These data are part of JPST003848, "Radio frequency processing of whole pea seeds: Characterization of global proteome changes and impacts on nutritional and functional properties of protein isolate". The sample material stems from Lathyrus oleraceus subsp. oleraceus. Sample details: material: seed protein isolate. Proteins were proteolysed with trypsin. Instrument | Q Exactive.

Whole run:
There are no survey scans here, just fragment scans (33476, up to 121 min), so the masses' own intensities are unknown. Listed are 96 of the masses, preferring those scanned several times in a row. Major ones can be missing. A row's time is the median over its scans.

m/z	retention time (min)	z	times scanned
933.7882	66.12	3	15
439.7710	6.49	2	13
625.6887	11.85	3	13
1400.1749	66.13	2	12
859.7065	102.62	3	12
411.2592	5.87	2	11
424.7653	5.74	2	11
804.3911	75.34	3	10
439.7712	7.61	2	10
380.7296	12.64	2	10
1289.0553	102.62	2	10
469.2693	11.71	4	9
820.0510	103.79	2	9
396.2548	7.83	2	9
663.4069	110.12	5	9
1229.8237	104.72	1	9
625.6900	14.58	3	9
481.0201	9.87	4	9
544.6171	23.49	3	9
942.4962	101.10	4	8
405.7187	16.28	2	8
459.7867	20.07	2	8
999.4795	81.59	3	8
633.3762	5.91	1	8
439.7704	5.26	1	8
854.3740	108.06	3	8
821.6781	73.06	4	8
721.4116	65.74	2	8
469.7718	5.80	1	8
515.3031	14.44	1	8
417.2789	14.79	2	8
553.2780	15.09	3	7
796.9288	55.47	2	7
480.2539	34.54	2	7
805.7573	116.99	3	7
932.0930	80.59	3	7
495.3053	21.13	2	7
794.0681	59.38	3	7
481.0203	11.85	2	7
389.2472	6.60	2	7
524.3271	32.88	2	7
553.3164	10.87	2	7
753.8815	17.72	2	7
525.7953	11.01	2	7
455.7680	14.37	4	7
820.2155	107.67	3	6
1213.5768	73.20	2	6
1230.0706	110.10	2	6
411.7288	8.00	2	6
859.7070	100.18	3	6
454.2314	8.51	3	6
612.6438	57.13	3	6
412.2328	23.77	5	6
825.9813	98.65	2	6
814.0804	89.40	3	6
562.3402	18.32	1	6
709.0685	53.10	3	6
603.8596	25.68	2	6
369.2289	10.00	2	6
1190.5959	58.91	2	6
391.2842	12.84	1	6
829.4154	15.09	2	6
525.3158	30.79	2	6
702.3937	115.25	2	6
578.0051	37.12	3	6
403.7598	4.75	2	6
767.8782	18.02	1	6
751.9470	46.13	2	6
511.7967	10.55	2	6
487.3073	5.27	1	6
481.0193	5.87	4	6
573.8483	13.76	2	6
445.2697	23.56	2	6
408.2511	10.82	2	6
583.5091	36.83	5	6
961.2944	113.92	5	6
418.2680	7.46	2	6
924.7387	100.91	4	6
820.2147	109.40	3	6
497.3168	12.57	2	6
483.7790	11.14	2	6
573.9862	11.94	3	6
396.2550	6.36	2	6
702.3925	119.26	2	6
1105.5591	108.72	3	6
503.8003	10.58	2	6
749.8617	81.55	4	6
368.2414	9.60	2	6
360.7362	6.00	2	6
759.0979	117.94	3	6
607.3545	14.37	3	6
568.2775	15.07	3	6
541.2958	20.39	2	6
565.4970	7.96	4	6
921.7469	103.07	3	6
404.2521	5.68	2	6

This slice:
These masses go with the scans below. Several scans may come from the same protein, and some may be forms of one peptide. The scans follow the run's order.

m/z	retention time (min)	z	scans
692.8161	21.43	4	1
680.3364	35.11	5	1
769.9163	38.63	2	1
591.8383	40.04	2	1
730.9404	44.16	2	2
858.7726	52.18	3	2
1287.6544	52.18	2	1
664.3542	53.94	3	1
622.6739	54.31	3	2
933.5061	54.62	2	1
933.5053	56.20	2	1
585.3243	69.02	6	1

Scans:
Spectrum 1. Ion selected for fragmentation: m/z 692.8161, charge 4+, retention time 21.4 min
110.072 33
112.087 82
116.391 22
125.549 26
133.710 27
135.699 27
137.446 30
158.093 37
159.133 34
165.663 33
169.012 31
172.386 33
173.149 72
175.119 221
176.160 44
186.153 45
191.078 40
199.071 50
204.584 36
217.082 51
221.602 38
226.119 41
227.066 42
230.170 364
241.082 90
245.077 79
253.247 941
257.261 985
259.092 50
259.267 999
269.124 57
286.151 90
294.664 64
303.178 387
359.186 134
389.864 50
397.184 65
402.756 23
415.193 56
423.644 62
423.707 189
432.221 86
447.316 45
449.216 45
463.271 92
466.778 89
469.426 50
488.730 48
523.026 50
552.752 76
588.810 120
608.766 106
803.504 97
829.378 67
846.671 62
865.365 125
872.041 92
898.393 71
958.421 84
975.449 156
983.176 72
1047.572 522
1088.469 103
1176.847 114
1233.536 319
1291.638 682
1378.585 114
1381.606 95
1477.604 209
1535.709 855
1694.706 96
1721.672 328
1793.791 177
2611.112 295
Sequence: (tmt)-SEK(tmt)EDEDEDEEEEEREQR
Confidence: firm, 99%
Source protein: Cupin type-1 domain-containing protein (KIW84_061704, A0A9D4W4Y0)
Assignments: Imm-R-NH3 112.087, y1-NH3 158.093, y1 175.119, internal-ED-CO 217.082, internal-ED-H2O 227.066, whole tag 230.170, internal-EE-H2O 241.082, internal-ED 245.077, internal-EE 259.092, y2-NH3 286.151, y4^2+ 294.664, y2 303.178, y5^2+ 359.186, y3-NH3 415.193, y6^2+ 423.707, y3 432.221, b4^2+ 466.778, y8^2+ 552.752, b6^2+ 588.810, b3 803.504, y6-NH3 829.378, y7-NH3 958.421, y7 975.449, b5 1047.572, y9 1233.536, b7 1291.638, y11 1477.604, b9 1535.709, y13 1721.672, b11 1793.791

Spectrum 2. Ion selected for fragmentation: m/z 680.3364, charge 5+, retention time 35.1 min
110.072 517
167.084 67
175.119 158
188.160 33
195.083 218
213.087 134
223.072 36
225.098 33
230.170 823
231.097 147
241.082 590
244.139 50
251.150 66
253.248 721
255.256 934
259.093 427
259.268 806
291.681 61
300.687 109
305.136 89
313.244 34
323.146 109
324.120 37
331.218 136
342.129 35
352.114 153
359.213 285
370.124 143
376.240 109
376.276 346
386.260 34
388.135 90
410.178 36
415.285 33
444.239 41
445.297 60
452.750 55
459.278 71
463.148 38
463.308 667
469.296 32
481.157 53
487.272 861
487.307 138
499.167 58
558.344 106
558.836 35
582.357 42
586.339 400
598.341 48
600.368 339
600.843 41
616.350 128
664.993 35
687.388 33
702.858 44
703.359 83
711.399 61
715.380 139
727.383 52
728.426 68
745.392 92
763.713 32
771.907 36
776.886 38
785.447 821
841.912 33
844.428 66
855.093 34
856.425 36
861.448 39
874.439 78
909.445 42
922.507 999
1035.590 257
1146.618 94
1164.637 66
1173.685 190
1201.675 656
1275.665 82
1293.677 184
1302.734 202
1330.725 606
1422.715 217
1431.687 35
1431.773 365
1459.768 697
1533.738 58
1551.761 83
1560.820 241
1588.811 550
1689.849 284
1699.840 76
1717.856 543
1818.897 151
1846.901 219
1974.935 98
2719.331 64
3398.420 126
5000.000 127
Sequence: (tmt)-EQVEEK(tmt)EEEEEEEEEIHGQHSK(tmt)
Confidence: firm, 99%
Source protein: Cupin type-1 domain-containing protein (KIW84_061704, A0A9D4W4Y0)
Assignments: Imm-H 110.072, internal-HS 225.098, whole tag 230.170, internal-EE-CO 231.097, internal-EE-H2O 241.082, internal-IH 251.150, internal-EE 259.093, y3-H2O^2+ 291.681, y3^2+ 300.687, internal-HGQ 323.146, a1 331.218, b1 359.213, internal-EEE-H2O 370.124, y1 376.276, internal-EEE 388.135, internal-GQHS 410.178, y2-H2O 445.297, y6-H2O^2+ 452.750, a2 459.278, y2 463.308, internal-EK(tmt)-H2O 469.296, b2 487.272, internal-EK(tmt) 487.307, a3 558.344, y3-H2O 582.357, b3 586.339, internal-EEK(tmt)-H2O 598.341, y3 600.368, internal-EEK(tmt) 616.350, a4 687.388, y10-H2O^2+ 702.858, y4-NH3 711.399, b4 715.380, y4 728.426, internal-EEK(tmt)E 745.392, y5 785.447, b5 844.428, y6 922.507, y7 1035.590, y8-H2O 1146.618, y8 1164.637, a6 1173.685, b6 1201.675, y9-H2O 1275.665, y9 1293.677, a7 1302.734, b7 1330.725, y10 1422.715, a8 1431.773, b8 1459.768, y11-H2O 1533.738, y11 1551.761, a9 1560.820, b9 1588.811, a10 1689.849, b10-H2O 1699.840, b10 1717.856, a11 1818.897, b11 1846.901

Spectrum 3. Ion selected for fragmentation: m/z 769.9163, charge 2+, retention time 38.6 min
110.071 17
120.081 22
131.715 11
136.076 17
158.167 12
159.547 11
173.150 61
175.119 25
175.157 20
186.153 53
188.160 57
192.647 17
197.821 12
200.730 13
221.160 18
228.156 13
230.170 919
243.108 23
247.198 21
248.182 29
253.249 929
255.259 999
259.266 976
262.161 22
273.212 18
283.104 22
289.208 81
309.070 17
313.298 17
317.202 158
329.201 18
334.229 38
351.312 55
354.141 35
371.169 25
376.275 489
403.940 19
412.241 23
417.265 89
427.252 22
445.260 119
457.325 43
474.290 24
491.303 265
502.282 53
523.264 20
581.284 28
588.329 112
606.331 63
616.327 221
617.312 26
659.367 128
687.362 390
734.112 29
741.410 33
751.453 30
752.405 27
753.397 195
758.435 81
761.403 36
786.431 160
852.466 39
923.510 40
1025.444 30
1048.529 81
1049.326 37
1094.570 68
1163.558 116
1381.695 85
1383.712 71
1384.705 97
Sequence: (tmt)-SQGNAVFDDK(tmt)
Confidence: firm, 99%
Source protein: Cupin type-1 domain-containing protein (KIW84_061704, A0A9D4W4Y0)
Assignments: Imm-F 120.081, whole tag 230.170, internal-GNA 243.108, a1 289.208, b1 317.202, internal-QGNA 371.169, y1 376.275, a2 417.265, b2-H2O 427.252, b2 445.260, a3 474.290, y2 491.303, b3 502.282, a4 588.329, y3 606.331, b4 616.327, a5 659.367, b5 687.362, y4 753.397, a6 758.435, precursor-NH3^2+ 761.403, b6 786.431, y5 852.466, y6 923.510, b8 1048.529, y8 1094.570, b9 1163.558

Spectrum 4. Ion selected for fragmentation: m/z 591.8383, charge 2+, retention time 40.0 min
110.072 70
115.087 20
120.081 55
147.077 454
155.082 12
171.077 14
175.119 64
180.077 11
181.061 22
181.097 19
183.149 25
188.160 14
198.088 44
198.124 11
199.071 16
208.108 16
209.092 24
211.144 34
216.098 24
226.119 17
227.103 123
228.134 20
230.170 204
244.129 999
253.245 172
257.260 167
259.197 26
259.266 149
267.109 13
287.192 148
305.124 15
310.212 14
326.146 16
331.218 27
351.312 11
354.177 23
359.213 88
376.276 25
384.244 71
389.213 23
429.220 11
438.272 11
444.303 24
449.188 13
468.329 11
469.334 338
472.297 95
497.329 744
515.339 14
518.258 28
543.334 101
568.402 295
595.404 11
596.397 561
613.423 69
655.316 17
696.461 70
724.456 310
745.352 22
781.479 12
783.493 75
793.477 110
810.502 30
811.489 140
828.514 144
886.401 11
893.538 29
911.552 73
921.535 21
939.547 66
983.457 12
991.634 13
Sequence: (tmt)-GPLVQSQPQ
Confidence: firm, 99%
Source protein: Cupin type-1 domain-containing protein (KIW84_061704, A0A9D4W4Y0)
Assignments: y1 147.077, internal-PL-CO 183.149, internal-QS-H2O 198.088, internal-PL 211.144, internal-QS 216.098, y2-H2O 226.119, y2-NH3 227.103, internal-VQ 228.134, whole tag 230.170, y2 244.129, a1 259.197, b1 287.192, internal-PLV 310.212, y3-H2O 354.177, b2 384.244, internal-PLVQ 438.272, a3 469.334, b3 497.329, a4 568.402, b4 596.397, a5 696.461, b5 724.456, a6 783.493, b6-H2O 793.477, b6 811.489, a7 911.552, b7-H2O 921.535, b7 939.547

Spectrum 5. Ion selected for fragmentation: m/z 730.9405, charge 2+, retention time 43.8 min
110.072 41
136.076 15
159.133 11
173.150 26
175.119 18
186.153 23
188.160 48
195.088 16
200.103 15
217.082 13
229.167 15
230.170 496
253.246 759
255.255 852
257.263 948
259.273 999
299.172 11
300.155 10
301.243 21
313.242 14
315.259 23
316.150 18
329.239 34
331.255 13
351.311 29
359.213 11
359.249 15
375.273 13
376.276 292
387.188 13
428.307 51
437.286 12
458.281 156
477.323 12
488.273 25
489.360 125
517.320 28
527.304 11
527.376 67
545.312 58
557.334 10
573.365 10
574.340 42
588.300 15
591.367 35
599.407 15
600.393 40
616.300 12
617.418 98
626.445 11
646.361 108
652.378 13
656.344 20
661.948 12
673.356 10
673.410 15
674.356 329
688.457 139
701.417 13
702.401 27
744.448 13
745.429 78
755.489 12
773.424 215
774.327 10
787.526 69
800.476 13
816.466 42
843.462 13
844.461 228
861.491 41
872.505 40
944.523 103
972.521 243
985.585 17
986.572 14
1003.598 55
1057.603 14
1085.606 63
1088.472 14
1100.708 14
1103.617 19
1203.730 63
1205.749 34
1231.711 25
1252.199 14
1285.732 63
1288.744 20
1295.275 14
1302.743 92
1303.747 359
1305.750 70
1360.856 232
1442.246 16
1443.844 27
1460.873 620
Sequence: (tmt)-K(succ)SEVAQIK(tmt)
Confidence: good, 90%
Source protein: Cupin type-1 domain-containing protein (KIW84_061704, A0A9D4W4Y0)
Assignments: whole tag 230.170, internal-VAQ 299.172, internal-EVA 300.155, internal-SEV 316.150, y1-NH3 359.249, y1 376.276, internal-SEVA 387.188, b1 458.281, y2 489.360, a2 517.320, b2-H2O 527.304, b2 545.312, y3-H2O 599.407, y3-NH3 600.393, y3 617.418, a3 646.361, b3-H2O 656.344, b3 674.356, y4 688.457, a4 745.429, b4 773.424, y5 787.526, a5 816.466, b5 844.461, a6 944.523, b6 972.521, y7-H2O 985.585, y7-NH3 986.572, y7 1003.598, a7 1057.603, b7 1085.606, precursor 1460.873

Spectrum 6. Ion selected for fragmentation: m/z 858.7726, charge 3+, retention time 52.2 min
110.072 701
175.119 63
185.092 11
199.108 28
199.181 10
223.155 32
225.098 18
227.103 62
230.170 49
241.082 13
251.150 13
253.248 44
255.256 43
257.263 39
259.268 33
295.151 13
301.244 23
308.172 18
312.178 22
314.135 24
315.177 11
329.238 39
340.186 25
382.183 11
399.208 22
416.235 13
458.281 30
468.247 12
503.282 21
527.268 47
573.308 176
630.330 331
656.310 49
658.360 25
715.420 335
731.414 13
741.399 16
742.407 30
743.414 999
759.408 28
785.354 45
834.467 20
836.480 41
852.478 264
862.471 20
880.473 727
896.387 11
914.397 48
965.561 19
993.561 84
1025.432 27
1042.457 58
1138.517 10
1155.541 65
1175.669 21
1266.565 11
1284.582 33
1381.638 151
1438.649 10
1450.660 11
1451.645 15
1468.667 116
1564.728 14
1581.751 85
Sequence: (tmt)-VEDGLHIISPELQEEEQSHR
Confidence: firm, 99%
Source protein: Cupin type-1 domain-containing protein (KIW84_061704, A0A9D4W4Y0)
Assignments: Imm-H 110.072, y1 175.119, internal-SP 185.092, internal-PE-CO 199.108, internal-LH-CO 223.155, internal-SH 225.098, internal-PE 227.103, whole tag 230.170, internal-LH 251.150, y2-NH3 295.151, a1 301.244, internal-GLH 308.172, y2 312.178, internal-SPE 314.135, b1 329.238, internal-PEL 340.186, y3-NH3 382.183, y3 399.208, b2 458.281, internal-PELQ 468.247, y4 527.268, b3 573.308, b4 630.330, y5 656.310, a5 715.420, b5 743.414, y6 785.354, a6 852.478, b6 880.473, y7-H2O 896.387, y7 914.397, a7 965.561, b7 993.561, y8-NH3 1025.432, y8 1042.457, y9-NH3 1138.517, y9 1155.541, b9-H2O 1175.669, y10-H2O 1266.565, y10 1284.582, y11 1381.638, y12-H2O 1450.660, y12-NH3 1451.645, y12 1468.667, y13-NH3 1564.728, y13 1581.751

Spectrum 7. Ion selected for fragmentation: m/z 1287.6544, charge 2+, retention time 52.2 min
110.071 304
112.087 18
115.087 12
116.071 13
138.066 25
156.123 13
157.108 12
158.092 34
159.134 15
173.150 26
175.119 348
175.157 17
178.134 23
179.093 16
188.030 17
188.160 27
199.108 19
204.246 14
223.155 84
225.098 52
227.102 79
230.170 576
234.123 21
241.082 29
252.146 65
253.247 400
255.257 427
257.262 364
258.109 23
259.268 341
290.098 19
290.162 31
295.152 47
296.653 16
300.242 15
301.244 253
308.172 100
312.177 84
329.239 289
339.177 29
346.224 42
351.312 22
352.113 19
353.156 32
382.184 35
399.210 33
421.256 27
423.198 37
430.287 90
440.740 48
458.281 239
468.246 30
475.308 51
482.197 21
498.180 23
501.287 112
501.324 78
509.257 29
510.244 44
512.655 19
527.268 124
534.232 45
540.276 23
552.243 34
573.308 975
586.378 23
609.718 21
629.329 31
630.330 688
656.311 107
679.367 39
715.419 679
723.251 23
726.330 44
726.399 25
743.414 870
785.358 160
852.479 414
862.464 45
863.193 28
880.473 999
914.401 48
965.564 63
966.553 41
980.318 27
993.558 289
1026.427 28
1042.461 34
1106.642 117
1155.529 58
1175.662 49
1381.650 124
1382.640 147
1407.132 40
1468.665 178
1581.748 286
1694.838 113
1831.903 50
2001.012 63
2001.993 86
The same neutral mass as scan 6, at another charge and at about the same time. Recurring here: scan 6's y4, y5, y6, y7, y8, y9, y12 and y13.
Sequence: (tmt)-VEDGLHIISPELQEEEQSHR
Confidence: firm, 99%
Source protein: Cupin type-1 domain-containing protein (KIW84_061704, A0A9D4W4Y0)
Assignments: Imm-H 110.071, Imm-R-NH3 112.087, y1-H2O 157.108, y1-NH3 158.092, y1 175.119, internal-PE-CO 199.108, internal-SH 225.098, internal-PE 227.102, whole tag 230.170, internal-QE 258.109, y2-NH3 295.152, a1 301.244, internal-GLH 308.172, y2 312.177, b1 329.239, internal-QSH 353.156, y3-NH3 382.184, y3 399.210, internal-GLHI 421.256, internal-DGLH 423.198, a2 430.287, b2 458.281, internal-PELQ 468.246, internal-EQSH 482.197, y4-H2O 509.257, y4-NH3 510.244, y4 527.268, b3 573.308, b4 630.330, y5 656.311, a5 715.419, y12-NH3^2+ 726.330, b5 743.414, y6 785.358, a6 852.479, b6-H2O 862.464, b6 880.473, y7 914.401, a7 965.564, b7 993.558, y8 1042.461, b8 1106.642, y9 1155.529, b9-H2O 1175.662, y12 1468.665, y13 1581.748, y14 1694.838, y15 1831.903, y17 2001.993

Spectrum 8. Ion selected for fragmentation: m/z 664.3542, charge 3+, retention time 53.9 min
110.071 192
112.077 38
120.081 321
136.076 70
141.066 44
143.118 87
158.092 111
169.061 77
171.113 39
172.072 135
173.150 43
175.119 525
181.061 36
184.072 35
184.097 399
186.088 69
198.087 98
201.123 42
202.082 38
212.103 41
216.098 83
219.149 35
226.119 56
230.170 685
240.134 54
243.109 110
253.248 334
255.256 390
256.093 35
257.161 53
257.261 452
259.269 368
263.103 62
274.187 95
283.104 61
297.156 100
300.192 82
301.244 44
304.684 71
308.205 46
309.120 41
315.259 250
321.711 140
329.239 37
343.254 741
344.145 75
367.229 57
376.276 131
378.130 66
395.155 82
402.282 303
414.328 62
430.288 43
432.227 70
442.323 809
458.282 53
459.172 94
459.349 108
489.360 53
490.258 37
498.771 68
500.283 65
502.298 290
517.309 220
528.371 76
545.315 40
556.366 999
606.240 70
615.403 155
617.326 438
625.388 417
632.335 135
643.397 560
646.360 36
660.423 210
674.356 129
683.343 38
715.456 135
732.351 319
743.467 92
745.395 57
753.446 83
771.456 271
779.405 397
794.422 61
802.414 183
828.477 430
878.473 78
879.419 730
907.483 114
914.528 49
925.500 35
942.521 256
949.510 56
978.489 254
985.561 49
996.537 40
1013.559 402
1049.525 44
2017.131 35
Sequence: (tmt)-IVNSQGNAVFDDK(succ)VR
Confidence: fair, 80%
Source protein: Cupin type-1 domain-containing protein (KIW84_061704, A0A9D4W4Y0), if the peptide is right
Assignments: Imm-F 120.081, internal-AV-CO 143.118, y1-NH3 158.092, internal-AV 171.113, internal-GN 172.072, y1 175.119, internal-NS-H2O 184.072, internal-QG 186.088, internal-SQ-H2O 198.087, internal-NS 202.082, internal-SQ 216.098, whole tag 230.170, internal-GNA 243.109, y2-NH3 257.161, internal-FD 263.103, y2 274.187, a1 315.259, b1 343.254, internal-DK(succ) 344.145, internal-FDD 378.130, a2 414.328, internal-NAVF 432.227, b2 442.323, internal-DDK(succ) 459.172, y3 502.298, a3 528.371, b3 556.366, internal-FDDK(succ) 606.240, a4 615.403, y4 617.326, b4-H2O 625.388, b4 643.397, y5 732.351, b5-H2O 753.446, b5 771.456, b6 828.477, y6 879.419, a7 914.528, b7-NH3 925.500, b7 942.521, y7 978.489, a8 985.561, b8-NH3 996.537, b8 1013.559, y8 1049.525

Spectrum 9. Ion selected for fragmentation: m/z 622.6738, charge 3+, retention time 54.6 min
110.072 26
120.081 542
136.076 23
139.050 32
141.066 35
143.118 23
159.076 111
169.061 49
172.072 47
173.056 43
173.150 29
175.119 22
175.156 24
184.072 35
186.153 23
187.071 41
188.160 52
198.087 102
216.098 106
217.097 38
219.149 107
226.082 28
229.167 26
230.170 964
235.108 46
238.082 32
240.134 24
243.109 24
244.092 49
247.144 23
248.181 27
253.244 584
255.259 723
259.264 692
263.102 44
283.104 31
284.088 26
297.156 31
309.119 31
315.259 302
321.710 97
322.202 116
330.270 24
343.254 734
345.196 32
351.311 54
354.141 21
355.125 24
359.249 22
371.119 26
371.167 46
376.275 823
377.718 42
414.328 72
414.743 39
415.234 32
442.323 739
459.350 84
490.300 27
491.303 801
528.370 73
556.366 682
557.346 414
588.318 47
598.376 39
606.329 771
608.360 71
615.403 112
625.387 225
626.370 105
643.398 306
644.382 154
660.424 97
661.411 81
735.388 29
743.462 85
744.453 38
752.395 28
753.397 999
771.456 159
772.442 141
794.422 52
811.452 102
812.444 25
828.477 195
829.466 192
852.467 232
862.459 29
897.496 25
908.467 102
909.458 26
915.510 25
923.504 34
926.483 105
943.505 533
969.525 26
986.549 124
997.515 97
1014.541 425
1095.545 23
Against scan 3, the neutral mass is about 327.18 Da heavier. Shared peaks include that scan's y1, y2, y3, y4, y5 and y6. Shifted by that mass: that scan's b4 to 943.505 (b7 here), b5 to 1014.541 (b8 here).
Sequence: (tmt)-IVNSQGN(deam)AVFDDK(tmt)
Confidence: good, 85%
Other contenders: (tmt)-IVNSQ(deam)GNAVFDDK(tmt) - speculative, 10%
These differ only in where the modification sits.
Source protein: Cupin type-1 domain-containing protein (KIW84_061704, A0A9D4W4Y0)
Assignments, assuming the first: Imm-F 120.081, internal-N(deam)A-CO 159.076, internal-GN(deam) 173.056, internal-N(deam)A 187.071, internal-SQ-H2O 198.087, internal-SQ 216.098, internal-VF-CO 219.149, whole tag 230.170, internal-FD-CO 235.108, internal-GN(deam)A 244.092, internal-VF 247.144, internal-FD 263.102, a1 315.259, b1 343.254, y1-NH3 359.249, y1 376.275, a2 414.328, b2 442.323, y2 491.303, a3 528.370, b3 556.366, y3-H2O 588.318, y3 606.329, a4 615.403, b4-H2O 625.387, b4-NH3 626.370, b4 643.398, y4-H2O 735.388, a5 743.462, y4 753.397, b5 771.456, b6-NH3 811.452, b6 828.477, y5 852.467, a7 915.510, y6 923.504, b7-NH3 926.483, b7 943.505, a8 986.549, b8-NH3 997.515, b8 1014.541, y8 1095.545

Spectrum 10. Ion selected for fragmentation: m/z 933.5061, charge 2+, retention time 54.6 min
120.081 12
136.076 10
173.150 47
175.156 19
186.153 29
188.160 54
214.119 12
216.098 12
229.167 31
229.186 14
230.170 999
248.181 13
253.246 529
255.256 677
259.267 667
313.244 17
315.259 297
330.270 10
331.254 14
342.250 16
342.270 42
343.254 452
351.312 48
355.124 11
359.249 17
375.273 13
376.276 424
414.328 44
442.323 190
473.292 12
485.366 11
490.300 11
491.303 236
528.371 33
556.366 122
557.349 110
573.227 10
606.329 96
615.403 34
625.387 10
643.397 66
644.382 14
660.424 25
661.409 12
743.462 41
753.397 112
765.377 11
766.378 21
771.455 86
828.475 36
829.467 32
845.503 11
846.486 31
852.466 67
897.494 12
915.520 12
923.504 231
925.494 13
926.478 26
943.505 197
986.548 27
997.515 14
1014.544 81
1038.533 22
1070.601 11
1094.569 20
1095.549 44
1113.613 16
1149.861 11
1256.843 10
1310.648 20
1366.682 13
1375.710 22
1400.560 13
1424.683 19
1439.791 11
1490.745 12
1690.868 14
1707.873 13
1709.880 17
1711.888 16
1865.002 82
The same neutral mass as scan 9, at another charge and at about the same time. Shared peaks include scan 9's b8, y1, y2, y3, y4, y5, y6 and y8.
Sequence: (tmt)-IVNSQGN(deam)AVFDDK(tmt)
Confidence: firm, 99%
Source protein: Cupin type-1 domain-containing protein (KIW84_061704, A0A9D4W4Y0)
Assignments: Imm-F 120.081, internal-VN 214.119, internal-SQ 216.098, whole tag 230.170, a1 315.259, b1 343.254, y1-NH3 359.249, y1 376.276, a2 414.328, b2 442.323, y2-H2O 473.292, y2 491.303, a3 528.371, b3 556.366, y3 606.329, a4 615.403, b4-H2O 625.387, b4 643.397, a5 743.462, y4 753.397, b5 771.455, b6 828.475, y5 852.466, y6 923.504, b7-H2O 925.494, b7-NH3 926.478, b7 943.505, a8 986.548, b8-NH3 997.515, b8 1014.544, y7 1038.533, y8 1095.549, b9 1113.613, y10 1310.648, b11 1375.710, y11 1424.683, b12 1490.745

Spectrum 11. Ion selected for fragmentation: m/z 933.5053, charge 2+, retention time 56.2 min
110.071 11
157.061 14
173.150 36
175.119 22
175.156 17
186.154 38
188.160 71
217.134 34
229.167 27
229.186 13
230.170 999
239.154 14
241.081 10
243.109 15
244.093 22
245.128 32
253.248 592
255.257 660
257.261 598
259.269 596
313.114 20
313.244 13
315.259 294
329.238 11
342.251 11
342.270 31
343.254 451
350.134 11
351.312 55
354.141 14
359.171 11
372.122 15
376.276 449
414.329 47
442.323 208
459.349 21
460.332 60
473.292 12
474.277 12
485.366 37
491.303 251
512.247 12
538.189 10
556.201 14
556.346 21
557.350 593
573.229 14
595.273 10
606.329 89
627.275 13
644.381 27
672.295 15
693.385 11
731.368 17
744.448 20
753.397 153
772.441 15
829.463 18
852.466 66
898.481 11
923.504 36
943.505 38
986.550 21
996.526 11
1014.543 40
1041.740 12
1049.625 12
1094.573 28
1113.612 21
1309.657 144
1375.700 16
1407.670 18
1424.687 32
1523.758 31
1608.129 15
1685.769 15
Same precursor as scan 10, but 2 min later. A modification may sit on another residue here, which would move the fragments between the two sites. Recurring here: scan 10's b11, y1, y2, y3, y4, y5, y6 and y11.
Sequence: (tmt)-IVN(deam)SQGNAVFDDK(tmt)
Confidence: firm, 99%
Source protein: Cupin type-1 domain-containing protein (KIW84_061704, A0A9D4W4Y0)
Assignments: whole tag 230.170, internal-GNA 243.109, a1 315.259, b1 343.254, y1 376.276, a2 414.329, b2 442.323, y2-H2O 473.292, y2-NH3 474.277, y2 491.303, b3 557.350, y3 606.329, b4 644.381, a5 744.448, y4 753.397, b5 772.441, b6 829.463, y5 852.466, y6 923.504, b7 943.505, a8 986.550, b8-H2O 996.526, b8 1014.543, y8 1094.573, b9 1113.612, y10 1309.657, b11 1375.700, y11-NH3 1407.670, y11 1424.687, y12 1523.758

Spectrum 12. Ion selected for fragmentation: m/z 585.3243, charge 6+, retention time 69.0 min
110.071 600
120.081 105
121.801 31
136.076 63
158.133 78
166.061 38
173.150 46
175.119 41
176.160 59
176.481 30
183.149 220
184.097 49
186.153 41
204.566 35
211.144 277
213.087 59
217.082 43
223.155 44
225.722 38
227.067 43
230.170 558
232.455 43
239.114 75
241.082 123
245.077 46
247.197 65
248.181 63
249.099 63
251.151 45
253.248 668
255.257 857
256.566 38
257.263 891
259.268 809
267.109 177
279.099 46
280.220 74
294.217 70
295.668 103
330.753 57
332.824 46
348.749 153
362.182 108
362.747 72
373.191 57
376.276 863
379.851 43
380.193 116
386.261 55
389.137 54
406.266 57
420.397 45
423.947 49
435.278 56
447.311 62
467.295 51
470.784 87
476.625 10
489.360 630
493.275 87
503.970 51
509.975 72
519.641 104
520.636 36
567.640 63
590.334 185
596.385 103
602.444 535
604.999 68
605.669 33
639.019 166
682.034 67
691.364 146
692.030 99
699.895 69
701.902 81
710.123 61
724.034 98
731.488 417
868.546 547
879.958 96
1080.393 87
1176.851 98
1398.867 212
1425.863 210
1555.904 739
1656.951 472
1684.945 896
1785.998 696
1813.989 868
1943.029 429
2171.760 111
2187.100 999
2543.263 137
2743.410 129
Sequence: (tmt)-K(tmt)HSEK(tmt)EEEEEEDEPLIHEIIK(tmt)
Confidence: firm, 99%
Source protein: Cupin type-1 domain-containing protein (KIW84_061704, A0A9D4W4Y0)
Assignments: Imm-H 110.071, internal-PL-CO 183.149, internal-PL 211.144, internal-SE 217.082, internal-IH-CO 223.155, internal-ED-H2O 227.067, whole tag 230.170, internal-HE-CO 239.114, internal-ED 245.077, internal-HE-H2O 249.099, internal-IH 251.151, internal-HE 267.109, b1^2+ 294.217, internal-IHE-H2O 362.182, b2^2+ 362.747, y1 376.276, internal-IHE 380.193, b3^2+ 406.266, b4^2+ 470.784, y2 489.360, internal-LIHE 493.275, internal-PLIHE 590.334, y8^2+ 596.385, y3 602.444, b11^3+ 691.364, y4 731.488, y5 868.546, b7 1555.904, a8 1656.951, b8 1684.945, a9 1785.998, b9 1813.989, b10 1943.029, b12 2187.100

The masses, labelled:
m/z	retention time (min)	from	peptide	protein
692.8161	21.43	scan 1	(tmt)-SEK(tmt)EDEDEDEEEEEREQR	Cupin type-1 domain-containing protein (A0A9D4W4Y0)
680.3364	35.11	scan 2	(tmt)-EQVEEK(tmt)EEEEEEEEEIHGQHSK(tmt)	Cupin type-1 domain-containing protein (A0A9D4W4Y0)
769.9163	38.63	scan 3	(tmt)-SQGNAVFDDK(tmt)	Cupin type-1 domain-containing protein (A0A9D4W4Y0)
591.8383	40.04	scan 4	(tmt)-GPLVQSQPQ	Cupin type-1 domain-containing protein (A0A9D4W4Y0)
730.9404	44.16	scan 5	(tmt)-K(succ)SEVAQIK(tmt)	Cupin type-1 domain-containing protein (A0A9D4W4Y0)
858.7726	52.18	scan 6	(tmt)-VEDGLHIISPELQEEEQSHR	Cupin type-1 domain-containing protein (A0A9D4W4Y0)
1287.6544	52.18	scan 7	(tmt)-VEDGLHIISPELQEEEQSHR	Cupin type-1 domain-containing protein (A0A9D4W4Y0)
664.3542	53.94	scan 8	(tmt)-IVNSQGNAVFDDK(succ)VR (uncertain)	Cupin type-1 domain-containing protein (A0A9D4W4Y0), if the peptide is right
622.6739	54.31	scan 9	(tmt)-IVNSQGN(deam)AVFDDK(tmt) (site uncertain)	Cupin type-1 domain-containing protein (A0A9D4W4Y0)
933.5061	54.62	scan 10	(tmt)-IVNSQGN(deam)AVFDDK(tmt)	Cupin type-1 domain-containing protein (A0A9D4W4Y0)
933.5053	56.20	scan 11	(tmt)-IVN(deam)SQGNAVFDDK(tmt)	Cupin type-1 domain-containing protein (A0A9D4W4Y0)
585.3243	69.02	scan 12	(tmt)-K(tmt)HSEK(tmt)EEEEEEDEPLIHEIIK(tmt)	Cupin type-1 domain-containing protein (A0A9D4W4Y0)

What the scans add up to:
- Scans 1, 2, 3, 4, 5, 6, 7, 9, 10, 11 and 12: 8 peptides of Cupin type-1 domain-containing protein (KIW84_061704, A0A9D4W4Y0). These scans cover residues 272-291, 309-326, 329-349, 370-391, 478-490, 551-558 and 564-572 of its 572 residues. Scan 8 may belong here too.